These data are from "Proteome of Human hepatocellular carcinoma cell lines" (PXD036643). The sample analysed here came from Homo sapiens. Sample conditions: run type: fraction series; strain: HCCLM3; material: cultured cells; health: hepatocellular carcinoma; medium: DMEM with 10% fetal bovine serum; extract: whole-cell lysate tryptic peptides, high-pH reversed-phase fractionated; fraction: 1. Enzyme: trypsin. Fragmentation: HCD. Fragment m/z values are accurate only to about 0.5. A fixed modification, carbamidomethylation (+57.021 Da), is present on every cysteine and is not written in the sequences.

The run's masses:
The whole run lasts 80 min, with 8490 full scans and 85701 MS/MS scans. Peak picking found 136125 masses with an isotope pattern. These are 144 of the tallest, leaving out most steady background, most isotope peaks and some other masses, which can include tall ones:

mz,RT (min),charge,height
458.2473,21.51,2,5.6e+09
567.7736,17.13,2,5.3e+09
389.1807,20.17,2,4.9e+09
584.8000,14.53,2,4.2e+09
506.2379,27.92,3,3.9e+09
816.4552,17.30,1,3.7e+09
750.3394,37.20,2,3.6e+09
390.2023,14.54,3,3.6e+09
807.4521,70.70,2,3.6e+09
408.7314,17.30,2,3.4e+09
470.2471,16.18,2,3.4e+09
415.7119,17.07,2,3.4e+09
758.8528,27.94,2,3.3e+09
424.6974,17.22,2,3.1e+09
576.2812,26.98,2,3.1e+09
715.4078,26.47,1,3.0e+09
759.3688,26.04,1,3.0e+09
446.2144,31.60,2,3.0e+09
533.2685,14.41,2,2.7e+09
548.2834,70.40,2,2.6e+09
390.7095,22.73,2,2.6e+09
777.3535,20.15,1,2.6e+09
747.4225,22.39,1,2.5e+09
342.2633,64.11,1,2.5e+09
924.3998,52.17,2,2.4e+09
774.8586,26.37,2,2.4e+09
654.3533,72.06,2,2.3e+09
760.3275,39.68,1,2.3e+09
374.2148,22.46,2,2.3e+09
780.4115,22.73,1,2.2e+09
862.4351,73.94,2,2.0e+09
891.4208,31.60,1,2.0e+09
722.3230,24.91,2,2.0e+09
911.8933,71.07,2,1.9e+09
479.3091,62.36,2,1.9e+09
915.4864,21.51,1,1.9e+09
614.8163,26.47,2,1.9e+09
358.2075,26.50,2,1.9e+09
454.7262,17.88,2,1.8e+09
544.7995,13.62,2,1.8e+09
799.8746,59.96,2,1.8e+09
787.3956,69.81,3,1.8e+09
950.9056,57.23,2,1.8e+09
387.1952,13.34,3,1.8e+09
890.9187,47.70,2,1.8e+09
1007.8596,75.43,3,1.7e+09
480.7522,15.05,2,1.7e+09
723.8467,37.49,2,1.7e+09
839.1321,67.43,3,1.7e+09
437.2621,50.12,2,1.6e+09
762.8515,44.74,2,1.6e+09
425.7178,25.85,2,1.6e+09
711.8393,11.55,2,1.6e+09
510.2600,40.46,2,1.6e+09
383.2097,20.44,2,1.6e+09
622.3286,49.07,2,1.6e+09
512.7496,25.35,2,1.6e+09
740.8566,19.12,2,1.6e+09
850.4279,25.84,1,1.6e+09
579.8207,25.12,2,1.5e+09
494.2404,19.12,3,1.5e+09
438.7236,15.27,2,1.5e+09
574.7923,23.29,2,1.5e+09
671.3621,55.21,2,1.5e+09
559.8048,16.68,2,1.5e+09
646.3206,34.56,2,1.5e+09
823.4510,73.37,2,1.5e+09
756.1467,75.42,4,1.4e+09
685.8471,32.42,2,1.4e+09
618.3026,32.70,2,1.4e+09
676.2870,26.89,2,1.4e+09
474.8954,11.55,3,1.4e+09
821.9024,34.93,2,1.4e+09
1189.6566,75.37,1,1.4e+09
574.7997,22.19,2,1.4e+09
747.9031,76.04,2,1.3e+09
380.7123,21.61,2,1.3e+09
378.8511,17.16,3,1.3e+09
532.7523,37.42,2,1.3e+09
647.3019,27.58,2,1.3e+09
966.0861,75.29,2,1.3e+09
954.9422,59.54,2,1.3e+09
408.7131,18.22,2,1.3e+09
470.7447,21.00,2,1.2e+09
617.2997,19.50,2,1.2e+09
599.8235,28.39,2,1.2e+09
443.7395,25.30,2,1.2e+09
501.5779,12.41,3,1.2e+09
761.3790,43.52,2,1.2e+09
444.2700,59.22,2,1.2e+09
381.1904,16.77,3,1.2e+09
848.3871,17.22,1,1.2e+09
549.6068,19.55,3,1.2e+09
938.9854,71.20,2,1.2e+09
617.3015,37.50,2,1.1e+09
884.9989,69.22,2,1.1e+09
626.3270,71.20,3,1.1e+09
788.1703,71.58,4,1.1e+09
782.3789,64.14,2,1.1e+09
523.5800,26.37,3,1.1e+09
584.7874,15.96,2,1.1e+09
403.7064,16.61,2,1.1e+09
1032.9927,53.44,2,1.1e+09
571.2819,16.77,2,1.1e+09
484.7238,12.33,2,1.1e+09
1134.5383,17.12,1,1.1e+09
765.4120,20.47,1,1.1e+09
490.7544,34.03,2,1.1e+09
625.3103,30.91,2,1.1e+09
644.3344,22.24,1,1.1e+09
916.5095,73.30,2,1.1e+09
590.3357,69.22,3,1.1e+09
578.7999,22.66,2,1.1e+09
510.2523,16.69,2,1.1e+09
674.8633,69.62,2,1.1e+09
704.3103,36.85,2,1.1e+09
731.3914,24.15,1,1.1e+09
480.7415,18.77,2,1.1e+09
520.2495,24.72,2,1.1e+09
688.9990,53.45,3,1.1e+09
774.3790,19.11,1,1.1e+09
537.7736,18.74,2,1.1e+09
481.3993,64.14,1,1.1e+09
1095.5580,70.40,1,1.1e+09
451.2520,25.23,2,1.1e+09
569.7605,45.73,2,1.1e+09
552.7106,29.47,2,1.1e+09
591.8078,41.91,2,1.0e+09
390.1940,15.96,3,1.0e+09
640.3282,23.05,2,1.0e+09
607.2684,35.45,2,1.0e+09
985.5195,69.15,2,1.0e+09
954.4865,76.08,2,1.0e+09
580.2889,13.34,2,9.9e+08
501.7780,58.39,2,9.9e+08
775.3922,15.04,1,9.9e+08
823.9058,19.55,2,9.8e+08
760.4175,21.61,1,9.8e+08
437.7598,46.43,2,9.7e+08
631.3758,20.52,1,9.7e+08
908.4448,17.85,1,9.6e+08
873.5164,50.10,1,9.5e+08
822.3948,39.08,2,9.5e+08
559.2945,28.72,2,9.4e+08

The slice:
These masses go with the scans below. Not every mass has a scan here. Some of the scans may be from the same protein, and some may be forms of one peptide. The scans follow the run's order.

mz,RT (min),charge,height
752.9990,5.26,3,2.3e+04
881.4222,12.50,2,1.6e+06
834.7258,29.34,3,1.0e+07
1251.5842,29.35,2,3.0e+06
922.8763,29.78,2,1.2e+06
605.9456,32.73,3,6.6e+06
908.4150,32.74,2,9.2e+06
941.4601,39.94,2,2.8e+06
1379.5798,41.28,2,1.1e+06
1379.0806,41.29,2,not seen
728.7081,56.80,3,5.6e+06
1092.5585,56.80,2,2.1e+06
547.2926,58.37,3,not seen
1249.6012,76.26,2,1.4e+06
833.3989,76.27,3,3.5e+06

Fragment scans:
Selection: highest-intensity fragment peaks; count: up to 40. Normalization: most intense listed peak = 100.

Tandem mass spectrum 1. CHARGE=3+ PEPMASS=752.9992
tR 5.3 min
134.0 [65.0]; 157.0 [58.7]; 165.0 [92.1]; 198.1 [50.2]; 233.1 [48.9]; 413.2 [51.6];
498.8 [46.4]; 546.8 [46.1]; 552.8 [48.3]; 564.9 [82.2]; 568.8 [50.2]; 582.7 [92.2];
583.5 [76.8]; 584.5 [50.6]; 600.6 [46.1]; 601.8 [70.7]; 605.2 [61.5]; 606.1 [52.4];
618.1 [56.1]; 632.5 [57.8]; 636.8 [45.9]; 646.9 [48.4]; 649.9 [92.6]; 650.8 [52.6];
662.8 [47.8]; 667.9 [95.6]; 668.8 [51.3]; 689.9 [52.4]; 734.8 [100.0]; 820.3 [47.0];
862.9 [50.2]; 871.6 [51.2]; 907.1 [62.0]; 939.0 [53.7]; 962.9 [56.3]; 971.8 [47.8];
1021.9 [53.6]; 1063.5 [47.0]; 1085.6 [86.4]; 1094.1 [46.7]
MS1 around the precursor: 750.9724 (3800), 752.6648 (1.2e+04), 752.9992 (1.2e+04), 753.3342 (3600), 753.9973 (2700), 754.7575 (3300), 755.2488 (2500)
Suggested sequence: QSVEASGHHTHHQSDNNNEK with an M+1 precursor, uncertain, 55% / something unlisted, uncertain, 45%
Source protein: DDB1- and CUL4-associated factor 6 (DCAF6, Q58WW2), if the peptide is right
Interpreted peaks:
134.0 [65.0] ?; 157.0 [58.7] ?; 165.0 [92.1] ?; 198.1 [50.2] ?; 233.1 [48.9] ?; 413.2 [51.6] ?;
498.8 [46.4] ?; 546.8 [46.1] ?; 552.8 [48.3] ?; 564.9 [82.2] ?; 568.8 [50.2] ?; 582.7 [92.2] ?;
583.5 [76.8] ?; 584.5 [50.6] ?; 600.6 [46.1] ?; 601.8 [70.7] ?; 605.2 [61.5] y16(3+); 606.1 [52.4] ?;
618.1 [56.1] y5; 632.5 [57.8] ?; 636.8 [45.9] ?; 646.9 [48.4] ?; 649.9 [92.6] ?; 650.8 [52.6] ?;
662.8 [47.8] y11(2+); 667.9 [95.6] ?; 668.8 [51.3] ?; 689.9 [52.4] ?; 734.8 [100.0] ?; 820.3 [47.0] y7;
862.9 [50.2] ?; 871.6 [51.2] y15(2+); 907.1 [62.0] y16(2+); 939.0 [53.7] ?; 962.9 [56.3] ?; 971.8 [47.8] y17(2+);
1021.9 [53.6] ?; 1063.5 [47.0] ?; 1085.6 [86.4] ?; 1094.1 [46.7] ?

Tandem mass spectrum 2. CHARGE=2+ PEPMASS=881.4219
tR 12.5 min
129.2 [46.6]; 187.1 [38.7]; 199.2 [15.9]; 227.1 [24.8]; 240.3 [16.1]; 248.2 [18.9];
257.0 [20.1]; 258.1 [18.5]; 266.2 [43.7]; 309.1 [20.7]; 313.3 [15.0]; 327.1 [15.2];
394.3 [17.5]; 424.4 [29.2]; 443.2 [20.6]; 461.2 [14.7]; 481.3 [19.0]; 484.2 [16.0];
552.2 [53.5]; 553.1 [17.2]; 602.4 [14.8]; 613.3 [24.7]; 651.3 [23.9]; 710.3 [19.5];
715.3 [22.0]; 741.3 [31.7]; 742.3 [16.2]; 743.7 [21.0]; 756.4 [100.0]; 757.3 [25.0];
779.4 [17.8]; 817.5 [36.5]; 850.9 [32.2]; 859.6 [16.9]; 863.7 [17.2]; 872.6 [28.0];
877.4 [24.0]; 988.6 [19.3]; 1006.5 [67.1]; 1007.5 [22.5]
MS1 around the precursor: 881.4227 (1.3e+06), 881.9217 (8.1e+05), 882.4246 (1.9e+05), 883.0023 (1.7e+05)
Suggested sequence: HKKPEAGEEPPTQGAEG, secure, 99%
Source protein: PHD and RING finger domain-containing protein 1 (PHRF1, Q9P1Y6)
Interpreted peaks:
129.2 [46.6] ?; 187.1 [38.7] y2-18; 199.2 [15.9] ?; 227.1 [24.8] ?; 240.3 [16.1] ?; 248.2 [18.9] b2-18;
257.0 [20.1] ?; 258.1 [18.5] ?; 266.2 [43.7] b2; 309.1 [20.7] ?; 313.3 [15.0] ?; 327.1 [15.2] ?;
394.3 [17.5] b3; 424.4 [29.2] ?; 443.2 [20.6] y5-18; 461.2 [14.7] y5; 481.3 [19.0] ?; 484.2 [16.0] ?;
552.2 [53.5] b10(2+); 553.1 [17.2] ?; 602.4 [14.8] b5-18; 613.3 [24.7] ?; 651.3 [23.9] ?; 710.3 [19.5] ?;
715.3 [22.0] ?; 741.3 [31.7] ?; 742.3 [16.2] ?; 743.7 [21.0] ?; 756.4 [100.0] y8; 757.3 [25.0] y8 13C;
779.4 [17.8] b15(2+); 817.5 [36.5] ?; 850.9 [32.2] ?; 859.6 [16.9] b8-18; 863.7 [17.2] ?; 872.6 [28.0] p-18(2+);
877.4 [24.0] b8; 988.6 [19.3] b9-18; 1006.5 [67.1] b9; 1007.5 [22.5] b9 13C

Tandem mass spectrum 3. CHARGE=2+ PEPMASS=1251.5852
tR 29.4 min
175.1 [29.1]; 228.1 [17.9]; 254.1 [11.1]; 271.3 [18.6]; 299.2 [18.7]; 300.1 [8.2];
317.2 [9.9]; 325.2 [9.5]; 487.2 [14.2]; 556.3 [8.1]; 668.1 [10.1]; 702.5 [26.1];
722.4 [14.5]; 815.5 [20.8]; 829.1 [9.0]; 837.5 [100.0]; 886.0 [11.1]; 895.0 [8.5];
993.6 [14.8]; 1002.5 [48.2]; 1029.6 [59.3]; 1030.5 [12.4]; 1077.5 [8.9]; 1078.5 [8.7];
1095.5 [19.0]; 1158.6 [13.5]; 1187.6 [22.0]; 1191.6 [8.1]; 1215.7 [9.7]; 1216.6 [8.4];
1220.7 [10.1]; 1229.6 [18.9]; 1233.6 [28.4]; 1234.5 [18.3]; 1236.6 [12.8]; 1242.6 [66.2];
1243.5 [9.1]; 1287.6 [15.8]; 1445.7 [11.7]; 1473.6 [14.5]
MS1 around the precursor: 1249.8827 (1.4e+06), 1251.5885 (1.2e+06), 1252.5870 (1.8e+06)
Suggested sequence: GAVAAEGASDTEREEPTESQGLAAR, secure, 99%
Source protein: PHD and RING finger domain-containing protein 1 (PHRF1, Q9P1Y6)
Interpreted peaks:
175.1 [29.1] y1; 228.1 [17.9] b3; 254.1 [11.1] ?; 271.3 [18.6] a4; 299.2 [18.7] b4; 300.1 [8.2] ?;
317.2 [9.9] y3; 325.2 [9.5] ?; 487.2 [14.2] y5; 556.3 [8.1] b7; 668.1 [10.1] ?; 702.5 [26.1] y7;
722.4 [14.5] y13(2+); 815.5 [20.8] ?; 829.1 [9.0] ?; 837.5 [100.0] y15(2+); 886.0 [11.1] y16-18(2+); 895.0 [8.5] y16(2+);
993.6 [14.8] y19-18(2+); 1002.5 [48.2] y19(2+); 1029.6 [59.3] y10; 1030.5 [12.4] y10 13C; 1077.5 [8.9] ?; 1078.5 [8.7] ?;
1095.5 [19.0] ?; 1158.6 [13.5] y11; 1187.6 [22.0] y23(2+) or a13; 1191.6 [8.1] ?; 1215.7 [9.7] ?; 1216.6 [8.4] ?;
1220.7 [10.1] ?; 1229.6 [18.9] ?; 1233.6 [28.4] ?; 1234.5 [18.3] ?; 1236.6 [12.8] ?; 1242.6 [66.2] p-18(2+);
1243.5 [9.1] ?; 1287.6 [15.8] y12; 1445.7 [11.7] a15; 1473.6 [14.5] b15

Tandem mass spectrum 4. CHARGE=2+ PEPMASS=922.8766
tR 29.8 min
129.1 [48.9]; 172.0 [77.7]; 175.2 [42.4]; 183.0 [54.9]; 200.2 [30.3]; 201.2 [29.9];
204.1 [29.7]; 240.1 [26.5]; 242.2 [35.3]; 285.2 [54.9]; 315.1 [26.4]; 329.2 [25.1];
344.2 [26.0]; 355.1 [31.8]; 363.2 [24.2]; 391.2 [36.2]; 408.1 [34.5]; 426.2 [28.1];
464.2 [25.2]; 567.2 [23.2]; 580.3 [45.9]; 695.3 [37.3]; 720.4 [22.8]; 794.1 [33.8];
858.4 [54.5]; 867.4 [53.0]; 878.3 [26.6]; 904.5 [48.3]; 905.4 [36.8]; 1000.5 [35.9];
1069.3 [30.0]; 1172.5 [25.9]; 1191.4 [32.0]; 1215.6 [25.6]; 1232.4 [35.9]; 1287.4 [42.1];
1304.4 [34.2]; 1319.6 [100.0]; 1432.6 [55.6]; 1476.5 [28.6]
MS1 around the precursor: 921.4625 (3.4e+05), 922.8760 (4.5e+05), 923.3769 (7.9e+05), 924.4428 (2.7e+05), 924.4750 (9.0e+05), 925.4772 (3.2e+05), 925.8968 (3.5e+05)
Suggested sequence: GNIQLSYSDGDDCGHGK and a sodium ion in place of a proton (+21.982 Da), position not fixed by the fragments, probable, 90%
Source protein: Cation-independent mannose-6-phosphate receptor (IGF2R, P11717)
Interpreted peaks:
129.1 [48.9] y1-18; 172.0 [77.7] b2; 175.2 [42.4] ?; 183.0 [54.9] ?; 200.2 [30.3] ?; 201.2 [29.9] ?;
204.1 [29.7] y2; 240.1 [26.5] ?; 242.2 [35.3] ?; 285.2 [54.9] b3; 315.1 [26.4] ?; 329.2 [25.1] ?;
344.2 [26.0] ?; 355.1 [31.8] ?; 363.2 [24.2] ?; 391.2 [36.2] ?; 408.1 [34.5] ?; 426.2 [28.1] ?;
464.2 [25.2] ?; 567.2 [23.2] ?; 580.3 [45.9] ?; 695.3 [37.3] y6; 720.4 [22.8] ?; 794.1 [33.8] ?;
858.4 [54.5] ?; 867.4 [53.0] y8; 878.3 [26.6] ?; 904.5 [48.3] ?; 905.4 [36.8] ?; 1000.5 [35.9] ?;
1069.3 [30.0] y10; 1172.5 [25.9] ?; 1191.4 [32.0] ?; 1215.6 [25.6] ?; 1232.4 [35.9] y11; 1287.4 [42.1] b12;
1304.4 [34.2] ?; 1319.6 [100.0] y12; 1432.6 [55.6] y13; 1476.5 [28.6] a14

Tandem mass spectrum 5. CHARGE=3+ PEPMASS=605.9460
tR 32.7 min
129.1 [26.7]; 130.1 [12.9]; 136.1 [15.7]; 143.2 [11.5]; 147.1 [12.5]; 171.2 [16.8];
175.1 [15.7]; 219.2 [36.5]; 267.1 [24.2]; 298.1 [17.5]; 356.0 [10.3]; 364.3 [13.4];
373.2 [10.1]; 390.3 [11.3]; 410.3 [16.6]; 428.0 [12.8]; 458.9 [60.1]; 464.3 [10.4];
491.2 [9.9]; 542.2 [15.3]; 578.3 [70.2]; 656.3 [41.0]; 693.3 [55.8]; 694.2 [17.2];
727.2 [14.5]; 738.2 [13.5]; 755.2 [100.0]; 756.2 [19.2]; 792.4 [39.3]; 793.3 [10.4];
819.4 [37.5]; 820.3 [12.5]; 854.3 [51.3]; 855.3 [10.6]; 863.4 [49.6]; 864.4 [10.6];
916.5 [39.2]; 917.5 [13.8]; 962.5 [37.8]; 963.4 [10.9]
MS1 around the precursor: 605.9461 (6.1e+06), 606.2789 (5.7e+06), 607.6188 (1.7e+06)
Suggested sequence: CHEDNVVVAVDSTTNR, secure, 99%
Source protein: Translation initiation factor eIF2B subunit epsilon (EIF2B5, Q13144)
Interpreted peaks:
129.1 [26.7] ?; 130.1 [12.9] ?; 136.1 [15.7] ?; 143.2 [11.5] ?; 147.1 [12.5] ?; 171.2 [16.8] ?;
175.1 [15.7] y1; 219.2 [36.5] ?; 267.1 [24.2] ?; 298.1 [17.5] b2; 356.0 [10.3] ?; 364.3 [13.4] ?;
373.2 [10.1] y3-17; 390.3 [11.3] y3; 410.3 [16.6] ?; 428.0 [12.8] ?; 458.9 [60.1] ?; 464.3 [10.4] ?;
491.2 [9.9] y4; 542.2 [15.3] b4; 578.3 [70.2] y5; 656.3 [41.0] b5; 693.3 [55.8] y6; 694.2 [17.2] y6 13C;
727.2 [14.5] a6; 738.2 [13.5] b6-17; 755.2 [100.0] b6; 756.2 [19.2] b6 13C; 792.4 [39.3] y7; 793.3 [10.4] y7 13C;
819.4 [37.5] ?; 820.3 [12.5] ?; 854.3 [51.3] b7; 855.3 [10.6] b7 13C; 863.4 [49.6] y8; 864.4 [10.6] y8 13C;
916.5 [39.2] ?; 917.5 [13.8] ?; 962.5 [37.8] y9; 963.4 [10.9] y9 13C

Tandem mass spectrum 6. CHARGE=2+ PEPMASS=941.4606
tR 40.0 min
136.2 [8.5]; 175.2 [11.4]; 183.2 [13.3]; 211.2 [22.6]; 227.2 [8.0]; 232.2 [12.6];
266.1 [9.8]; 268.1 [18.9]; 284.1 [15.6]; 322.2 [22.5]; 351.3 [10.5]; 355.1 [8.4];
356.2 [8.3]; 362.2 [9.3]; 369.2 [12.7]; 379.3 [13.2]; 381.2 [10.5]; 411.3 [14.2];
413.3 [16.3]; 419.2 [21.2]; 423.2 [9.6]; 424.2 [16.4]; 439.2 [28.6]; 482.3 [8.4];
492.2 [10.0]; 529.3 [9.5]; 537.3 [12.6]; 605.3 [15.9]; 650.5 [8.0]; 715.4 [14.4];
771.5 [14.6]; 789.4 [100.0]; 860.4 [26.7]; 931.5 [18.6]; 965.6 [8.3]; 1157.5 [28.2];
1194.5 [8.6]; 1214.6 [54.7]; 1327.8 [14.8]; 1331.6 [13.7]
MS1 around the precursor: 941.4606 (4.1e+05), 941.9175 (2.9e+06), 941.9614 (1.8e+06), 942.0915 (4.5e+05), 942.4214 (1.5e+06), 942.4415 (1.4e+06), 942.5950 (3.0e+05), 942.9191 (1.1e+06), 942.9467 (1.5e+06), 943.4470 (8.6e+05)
Suggested sequence: SAEGPLLGPEAAPSGEGAGSK, probable, 90%
Source protein: Protein cholesin (CHLSN, Q9BRJ6)
Interpreted peaks:
136.2 [8.5] ?; 175.2 [11.4] ?; 183.2 [13.3] ?; 211.2 [22.6] ?; 227.2 [8.0] ?; 232.2 [12.6] ?;
266.1 [9.8] ?; 268.1 [18.9] ?; 284.1 [15.6] ?; 322.2 [22.5] ?; 351.3 [10.5] ?; 355.1 [8.4] ?;
356.2 [8.3] ?; 362.2 [9.3] y4; 369.2 [12.7] ?; 379.3 [13.2] ?; 381.2 [10.5] ?; 411.3 [14.2] ?;
413.3 [16.3] ?; 419.2 [21.2] y5; 423.2 [9.6] ?; 424.2 [16.4] b5-18; 439.2 [28.6] ?; 482.3 [8.4] ?;
492.2 [10.0] ?; 529.3 [9.5] ?; 537.3 [12.6] b6-18; 605.3 [15.9] y7; 650.5 [8.0] ?; 715.4 [14.4] ?;
771.5 [14.6] ?; 789.4 [100.0] y9; 860.4 [26.7] y10; 931.5 [18.6] y11; 965.6 [8.3] ?; 1157.5 [28.2] y13;
1194.5 [8.6] ?; 1214.6 [54.7] y14; 1327.8 [14.8] y15; 1331.6 [13.7] ?

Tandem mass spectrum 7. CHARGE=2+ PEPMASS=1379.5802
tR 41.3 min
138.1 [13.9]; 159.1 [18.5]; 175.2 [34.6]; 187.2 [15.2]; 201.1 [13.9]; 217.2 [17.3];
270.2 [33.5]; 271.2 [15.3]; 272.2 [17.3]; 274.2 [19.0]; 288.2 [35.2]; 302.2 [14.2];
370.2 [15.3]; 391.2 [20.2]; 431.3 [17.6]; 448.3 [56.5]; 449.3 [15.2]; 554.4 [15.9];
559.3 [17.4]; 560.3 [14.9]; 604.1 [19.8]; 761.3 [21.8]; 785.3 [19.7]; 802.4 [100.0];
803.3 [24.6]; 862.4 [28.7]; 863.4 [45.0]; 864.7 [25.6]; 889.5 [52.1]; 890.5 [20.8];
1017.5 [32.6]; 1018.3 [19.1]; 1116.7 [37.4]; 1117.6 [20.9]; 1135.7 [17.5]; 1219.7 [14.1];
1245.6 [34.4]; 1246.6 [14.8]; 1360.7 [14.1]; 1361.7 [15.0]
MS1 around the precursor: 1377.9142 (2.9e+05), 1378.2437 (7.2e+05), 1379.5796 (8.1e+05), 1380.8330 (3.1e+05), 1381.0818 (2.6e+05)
Suggested sequence: MGSDGESDQASGTSSDEVQSPTGVCLR with an M+1 precursor, probable, 90%
Source protein: Cyclin-dependent kinase 17 (CDK17, Q00537)
Interpreted peaks:
138.1 [13.9] ?; 159.1 [18.5] ?; 175.2 [34.6] y1; 187.2 [15.2] ?; 201.1 [13.9] ?; 217.2 [17.3] ?;
270.2 [33.5] y2-18; 271.2 [15.3] ?; 272.2 [17.3] ?; 274.2 [19.0] ?; 288.2 [35.2] y2; 302.2 [14.2] ?;
370.2 [15.3] ?; 391.2 [20.2] b4; 431.3 [17.6] y3-17; 448.3 [56.5] y3; 449.3 [15.2] y3 13C; 554.4 [15.9] ?;
559.3 [17.4] b6-18; 560.3 [14.9] ?; 604.1 [19.8] y5; 761.3 [21.8] b8-18; 785.3 [19.7] y7-17; 802.4 [100.0] y7;
803.3 [24.6] y7 13C; 862.4 [28.7] ?; 863.4 [45.0] ?; 864.7 [25.6] ?; 889.5 [52.1] y8; 890.5 [20.8] y8 13C;
1017.5 [32.6] y9; 1018.3 [19.1] y9 13C; 1116.7 [37.4] y10; 1117.6 [20.9] y10 13C; 1135.7 [17.5] ?; 1219.7 [14.1] ?;
1245.6 [34.4] y11; 1246.6 [14.8] y11 13C; 1360.7 [14.1] y12; 1361.7 [15.0] y12 13C

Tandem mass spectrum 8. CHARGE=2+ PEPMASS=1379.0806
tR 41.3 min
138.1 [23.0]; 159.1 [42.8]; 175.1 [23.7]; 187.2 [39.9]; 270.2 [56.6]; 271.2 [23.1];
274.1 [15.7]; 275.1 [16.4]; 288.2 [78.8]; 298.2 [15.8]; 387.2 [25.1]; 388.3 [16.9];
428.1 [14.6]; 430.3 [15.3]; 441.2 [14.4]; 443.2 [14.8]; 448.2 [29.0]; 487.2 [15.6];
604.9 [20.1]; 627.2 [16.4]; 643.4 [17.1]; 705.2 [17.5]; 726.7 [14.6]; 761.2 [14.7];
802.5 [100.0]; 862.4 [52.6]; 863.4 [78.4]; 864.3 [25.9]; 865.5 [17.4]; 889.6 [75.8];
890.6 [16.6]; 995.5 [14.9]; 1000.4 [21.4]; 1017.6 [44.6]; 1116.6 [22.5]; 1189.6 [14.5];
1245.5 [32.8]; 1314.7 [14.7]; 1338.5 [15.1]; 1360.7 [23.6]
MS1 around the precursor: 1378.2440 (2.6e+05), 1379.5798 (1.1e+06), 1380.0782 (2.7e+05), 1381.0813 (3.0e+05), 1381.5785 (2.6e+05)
Suggested sequence: MGSDGESDQASGTSSDEVQSPTGVCLR, probable, 90%
Source protein: Cyclin-dependent kinase 17 (CDK17, Q00537)
Interpreted peaks:
138.1 [23.0] ?; 159.1 [42.8] ?; 175.1 [23.7] y1; 187.2 [39.9] ?; 270.2 [56.6] y2-18; 271.2 [23.1] ?;
274.1 [15.7] ?; 275.1 [16.4] ?; 288.2 [78.8] y2; 298.2 [15.8] ?; 387.2 [25.1] ?; 388.3 [16.9] ?;
428.1 [14.6] ?; 430.3 [15.3] y3-18 or b5-18; 441.2 [14.4] ?; 443.2 [14.8] ?; 448.2 [29.0] b5 or y3; 487.2 [15.6] ?;
604.9 [20.1] ?; 627.2 [16.4] ?; 643.4 [17.1] ?; 705.2 [17.5] y6; 726.7 [14.6] ?; 761.2 [14.7] b8-18;
802.5 [100.0] y7; 862.4 [52.6] ?; 863.4 [78.4] ?; 864.3 [25.9] ?; 865.5 [17.4] ?; 889.6 [75.8] y8;
890.6 [16.6] ?; 995.5 [14.9] ?; 1000.4 [21.4] ?; 1017.6 [44.6] y9; 1116.6 [22.5] y10; 1189.6 [14.5] ?;
1245.5 [32.8] y11; 1314.7 [14.7] ?; 1338.5 [15.1] ?; 1360.7 [23.6] y12

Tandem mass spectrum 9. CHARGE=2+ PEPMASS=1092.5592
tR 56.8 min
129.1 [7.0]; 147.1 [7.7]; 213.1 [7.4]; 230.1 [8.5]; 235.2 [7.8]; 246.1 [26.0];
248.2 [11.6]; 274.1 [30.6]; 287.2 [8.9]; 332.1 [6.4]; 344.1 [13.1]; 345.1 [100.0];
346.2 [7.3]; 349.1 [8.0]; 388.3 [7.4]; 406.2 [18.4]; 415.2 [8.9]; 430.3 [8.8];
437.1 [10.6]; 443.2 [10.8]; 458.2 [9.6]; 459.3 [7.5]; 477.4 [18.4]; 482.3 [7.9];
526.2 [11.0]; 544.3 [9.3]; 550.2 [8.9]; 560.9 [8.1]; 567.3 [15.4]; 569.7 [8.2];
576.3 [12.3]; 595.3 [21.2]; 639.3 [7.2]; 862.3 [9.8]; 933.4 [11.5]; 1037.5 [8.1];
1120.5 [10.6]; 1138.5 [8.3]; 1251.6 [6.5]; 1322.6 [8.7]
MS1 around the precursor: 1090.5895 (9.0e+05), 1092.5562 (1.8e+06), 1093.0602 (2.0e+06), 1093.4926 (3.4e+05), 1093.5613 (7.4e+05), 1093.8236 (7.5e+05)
Suggested sequence: CLAIHPDMVTIATGQVAGTTK, secure, 99%
Source protein: Echinoderm microtubule-associated protein-like 2 (EML2, O95834)
Interpreted peaks:
129.1 [7.0] y1-18; 147.1 [7.7] y1; 213.1 [7.4] ?; 230.1 [8.5] y2-18; 235.2 [7.8] ?; 246.1 [26.0] a2;
248.2 [11.6] y2; 274.1 [30.6] b2; 287.2 [8.9] ?; 332.1 [6.4] y3-17; 344.1 [13.1] ?; 345.1 [100.0] b3;
346.2 [7.3] ?; 349.1 [8.0] y3; 388.3 [7.4] y4-18; 406.2 [18.4] y4; 415.2 [8.9] ?; 430.3 [8.8] a4;
437.1 [10.6] ?; 443.2 [10.8] ?; 458.2 [9.6] b4; 459.3 [7.5] ?; 477.4 [18.4] y5; 482.3 [7.9] ?;
526.2 [11.0] ?; 544.3 [9.3] ?; 550.2 [8.9] ?; 560.9 [8.1] ?; 567.3 [15.4] a5; 569.7 [8.2] b10(2+);
576.3 [12.3] y6; 595.3 [21.2] b5; 639.3 [7.2] ?; 862.3 [9.8] y9; 933.4 [11.5] y10; 1037.5 [8.1] b9;
1120.5 [10.6] b10-18; 1138.5 [8.3] b10; 1251.6 [6.5] b11; 1322.6 [8.7] b12

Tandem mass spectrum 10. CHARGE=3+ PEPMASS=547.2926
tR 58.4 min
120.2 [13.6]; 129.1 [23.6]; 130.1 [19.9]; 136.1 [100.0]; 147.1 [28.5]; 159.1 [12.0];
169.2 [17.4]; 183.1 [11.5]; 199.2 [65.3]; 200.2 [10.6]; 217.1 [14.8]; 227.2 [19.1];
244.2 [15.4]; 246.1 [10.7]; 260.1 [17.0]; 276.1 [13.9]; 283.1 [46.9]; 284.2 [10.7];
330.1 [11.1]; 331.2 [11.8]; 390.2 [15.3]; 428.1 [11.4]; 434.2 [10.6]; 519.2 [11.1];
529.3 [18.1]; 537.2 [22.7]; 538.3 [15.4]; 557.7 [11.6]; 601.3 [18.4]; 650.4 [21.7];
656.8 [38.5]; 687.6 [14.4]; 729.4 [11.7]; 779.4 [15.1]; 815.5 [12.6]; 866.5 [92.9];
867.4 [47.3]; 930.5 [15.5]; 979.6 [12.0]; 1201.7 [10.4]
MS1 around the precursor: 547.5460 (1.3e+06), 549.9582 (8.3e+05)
Suggested sequence: YFQSALDKLNEAIK, secure, 99%
Source protein: Tyrosine-protein phosphatase non-receptor type 23 (PTPN23, Q9H3S7)
Interpreted peaks:
120.2 [13.6] Imm-F; 129.1 [23.6] y1-18; 130.1 [19.9] ?; 136.1 [100.0] Imm-Y; 147.1 [28.5] y1; 159.1 [12.0] ?;
169.2 [17.4] ?; 183.1 [11.5] ?; 199.2 [65.3] ?; 200.2 [10.6] ?; 217.1 [14.8] ?; 227.2 [19.1] ?;
244.2 [15.4] ?; 246.1 [10.7] ?; 260.1 [17.0] y2; 276.1 [13.9] ?; 283.1 [46.9] a2; 284.2 [10.7] ?;
330.1 [11.1] ?; 331.2 [11.8] y3; 390.2 [15.3] ?; 428.1 [11.4] ?; 434.2 [10.6] ?; 519.2 [11.1] ?;
529.3 [18.1] ?; 537.2 [22.7] ?; 538.3 [15.4] ?; 557.7 [11.6] y10(2+); 601.3 [18.4] y11(2+); 650.4 [21.7] ?;
656.8 [38.5] ?; 687.6 [14.4] y6; 729.4 [11.7] ?; 779.4 [15.1] ?; 815.5 [12.6] y7; 866.5 [92.9] ?;
867.4 [47.3] ?; 930.5 [15.5] y8; 979.6 [12.0] ?; 1201.7 [10.4] y11

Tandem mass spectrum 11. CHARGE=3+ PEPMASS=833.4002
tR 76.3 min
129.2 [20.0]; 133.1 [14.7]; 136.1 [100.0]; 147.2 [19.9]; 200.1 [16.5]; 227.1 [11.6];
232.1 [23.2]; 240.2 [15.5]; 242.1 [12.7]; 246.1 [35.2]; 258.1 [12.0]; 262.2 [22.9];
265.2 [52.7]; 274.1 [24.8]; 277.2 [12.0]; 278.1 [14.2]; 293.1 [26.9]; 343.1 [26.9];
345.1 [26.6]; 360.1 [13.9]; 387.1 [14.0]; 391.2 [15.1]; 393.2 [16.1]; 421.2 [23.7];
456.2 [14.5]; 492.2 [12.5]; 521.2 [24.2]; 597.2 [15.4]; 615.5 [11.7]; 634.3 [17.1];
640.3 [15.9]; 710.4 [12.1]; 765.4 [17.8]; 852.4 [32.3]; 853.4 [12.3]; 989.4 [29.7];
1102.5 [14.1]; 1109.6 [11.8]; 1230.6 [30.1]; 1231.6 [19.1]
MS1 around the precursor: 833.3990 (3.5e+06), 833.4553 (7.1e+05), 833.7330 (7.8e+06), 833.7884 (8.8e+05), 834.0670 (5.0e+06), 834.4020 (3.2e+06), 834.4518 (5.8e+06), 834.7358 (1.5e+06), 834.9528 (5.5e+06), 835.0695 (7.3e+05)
Suggested sequence: YEQACILYNLGALHSMLGAMDK, secure, 99%
Source protein: Tyrosine-protein phosphatase non-receptor type 23 (PTPN23, Q9H3S7)
Interpreted peaks:
129.2 [20.0] y1-18; 133.1 [14.7] ?; 136.1 [100.0] Imm-Y; 147.2 [19.9] y1; 200.1 [16.5] ?; 227.1 [11.6] ?;
232.1 [23.2] ?; 240.2 [15.5] ?; 242.1 [12.7] ?; 246.1 [35.2] ?; 258.1 [12.0] ?; 262.2 [22.9] y2;
265.2 [52.7] a2; 274.1 [24.8] ?; 277.2 [12.0] ?; 278.1 [14.2] ?; 293.1 [26.9] b2; 343.1 [26.9] ?;
345.1 [26.6] ?; 360.1 [13.9] ?; 387.1 [14.0] ?; 391.2 [15.1] ?; 393.2 [16.1] y3; 421.2 [23.7] b3;
456.2 [14.5] ?; 492.2 [12.5] b4; 521.2 [24.2] y5; 597.2 [15.4] ?; 615.5 [11.7] ?; 634.3 [17.1] y6;
640.3 [15.9] ?; 710.4 [12.1] ?; 765.4 [17.8] y7; 852.4 [32.3] y8; 853.4 [12.3] y8 13C; 989.4 [29.7] y9;
1102.5 [14.1] y10; 1109.6 [11.8] ?; 1230.6 [30.1] y12; 1231.6 [19.1] y12 13C

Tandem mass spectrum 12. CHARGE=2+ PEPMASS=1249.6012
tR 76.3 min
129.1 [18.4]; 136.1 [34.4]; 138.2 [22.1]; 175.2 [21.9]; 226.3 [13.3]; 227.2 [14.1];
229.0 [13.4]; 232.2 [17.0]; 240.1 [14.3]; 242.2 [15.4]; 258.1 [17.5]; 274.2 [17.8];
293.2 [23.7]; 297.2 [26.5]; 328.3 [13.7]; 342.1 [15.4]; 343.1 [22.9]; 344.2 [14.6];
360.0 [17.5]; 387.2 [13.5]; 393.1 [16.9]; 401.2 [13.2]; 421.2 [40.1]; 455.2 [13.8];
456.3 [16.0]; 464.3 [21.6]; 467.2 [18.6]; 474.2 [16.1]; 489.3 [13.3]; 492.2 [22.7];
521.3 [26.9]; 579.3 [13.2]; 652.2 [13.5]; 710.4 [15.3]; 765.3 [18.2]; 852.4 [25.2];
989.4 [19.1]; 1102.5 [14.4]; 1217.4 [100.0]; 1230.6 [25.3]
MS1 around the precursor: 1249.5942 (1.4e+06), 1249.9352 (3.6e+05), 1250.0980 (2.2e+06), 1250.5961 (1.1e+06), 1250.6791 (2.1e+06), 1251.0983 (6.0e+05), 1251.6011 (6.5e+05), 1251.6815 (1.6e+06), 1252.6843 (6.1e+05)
The same neutral mass as scan 11, in a different charge state and at about the same time. The peaks in common include that scan's b2, b3, b4, y5, y8, y9, y10 and y12.
Suggested sequence: YEQACILYNLGALHSMLGAMDK, probable, 90%
Source protein: Tyrosine-protein phosphatase non-receptor type 23 (PTPN23, Q9H3S7)
Interpreted peaks:
129.1 [18.4] y1-18; 136.1 [34.4] ?; 138.2 [22.1] ?; 175.2 [21.9] ?; 226.3 [13.3] ?; 227.2 [14.1] ?;
229.0 [13.4] ?; 232.2 [17.0] ?; 240.1 [14.3] ?; 242.2 [15.4] ?; 258.1 [17.5] ?; 274.2 [17.8] ?;
293.2 [23.7] b2; 297.2 [26.5] ?; 328.3 [13.7] ?; 342.1 [15.4] ?; 343.1 [22.9] ?; 344.2 [14.6] ?;
360.0 [17.5] ?; 387.2 [13.5] ?; 393.1 [16.9] y3 or a3; 401.2 [13.2] ?; 421.2 [40.1] b3; 455.2 [13.8] ?;
456.3 [16.0] ?; 464.3 [21.6] y4; 467.2 [18.6] ?; 474.2 [16.1] b4-18; 489.3 [13.3] ?; 492.2 [22.7] b4;
521.3 [26.9] y5; 579.3 [13.2] ?; 652.2 [13.5] b5; 710.4 [15.3] ?; 765.3 [18.2] y7 or b6; 852.4 [25.2] y8;
989.4 [19.1] y9; 1102.5 [14.4] y10; 1217.4 [100.0] ?; 1230.6 [25.3] y12

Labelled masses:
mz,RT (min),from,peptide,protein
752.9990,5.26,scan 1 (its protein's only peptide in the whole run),QSVEASGHHTHHQSDNNNEK with an M+1 precursor (uncertain),"DCAF6, if the peptide is right (rests on one peptide)"
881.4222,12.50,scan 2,HKKPEAGEEPPTQGAEG,PHRF1
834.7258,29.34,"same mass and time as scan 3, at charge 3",GAVAAEGASDTEREEPTESQGLAAR,PHRF1
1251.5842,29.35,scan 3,GAVAAEGASDTEREEPTESQGLAAR,PHRF1
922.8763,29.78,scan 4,GNIQLSYSDGDDCGHGK with a sodium ion in place of a proton (+21.982 Da); the site is not settled,IGF2R
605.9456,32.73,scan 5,CHEDNVVVAVDSTTNR,EIF2B5
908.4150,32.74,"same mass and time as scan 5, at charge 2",CHEDNVVVAVDSTTNR,EIF2B5
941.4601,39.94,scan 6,SAEGPLLGPEAAPSGEGAGSK,CHLSN
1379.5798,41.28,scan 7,MGSDGESDQASGTSSDEVQSPTGVCLR with an M+1 precursor,CDK17
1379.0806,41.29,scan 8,MGSDGESDQASGTSSDEVQSPTGVCLR,CDK17
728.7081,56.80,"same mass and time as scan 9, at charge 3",CLAIHPDMVTIATGQVAGTTK,EML2
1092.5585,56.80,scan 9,CLAIHPDMVTIATGQVAGTTK,EML2
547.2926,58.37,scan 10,YFQSALDKLNEAIK,PTPN23
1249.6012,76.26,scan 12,YEQACILYNLGALHSMLGAMDK,PTPN23
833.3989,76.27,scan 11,YEQACILYNLGALHSMLGAMDK,PTPN23

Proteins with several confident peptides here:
- Scans 2 and 3: 2 peptides of PHD and RING finger domain-containing protein 1 (PHRF1, Q9P1Y6). These scans cover residues 907-931 and 1633-1649 of its 1649 residues.
- Scans 10, 11 and 12: 2 peptides of Tyrosine-protein phosphatase non-receptor type 23 (PTPN23, Q9H3S7). These scans cover residues 112-133 and 272-285 of its 1636 residues.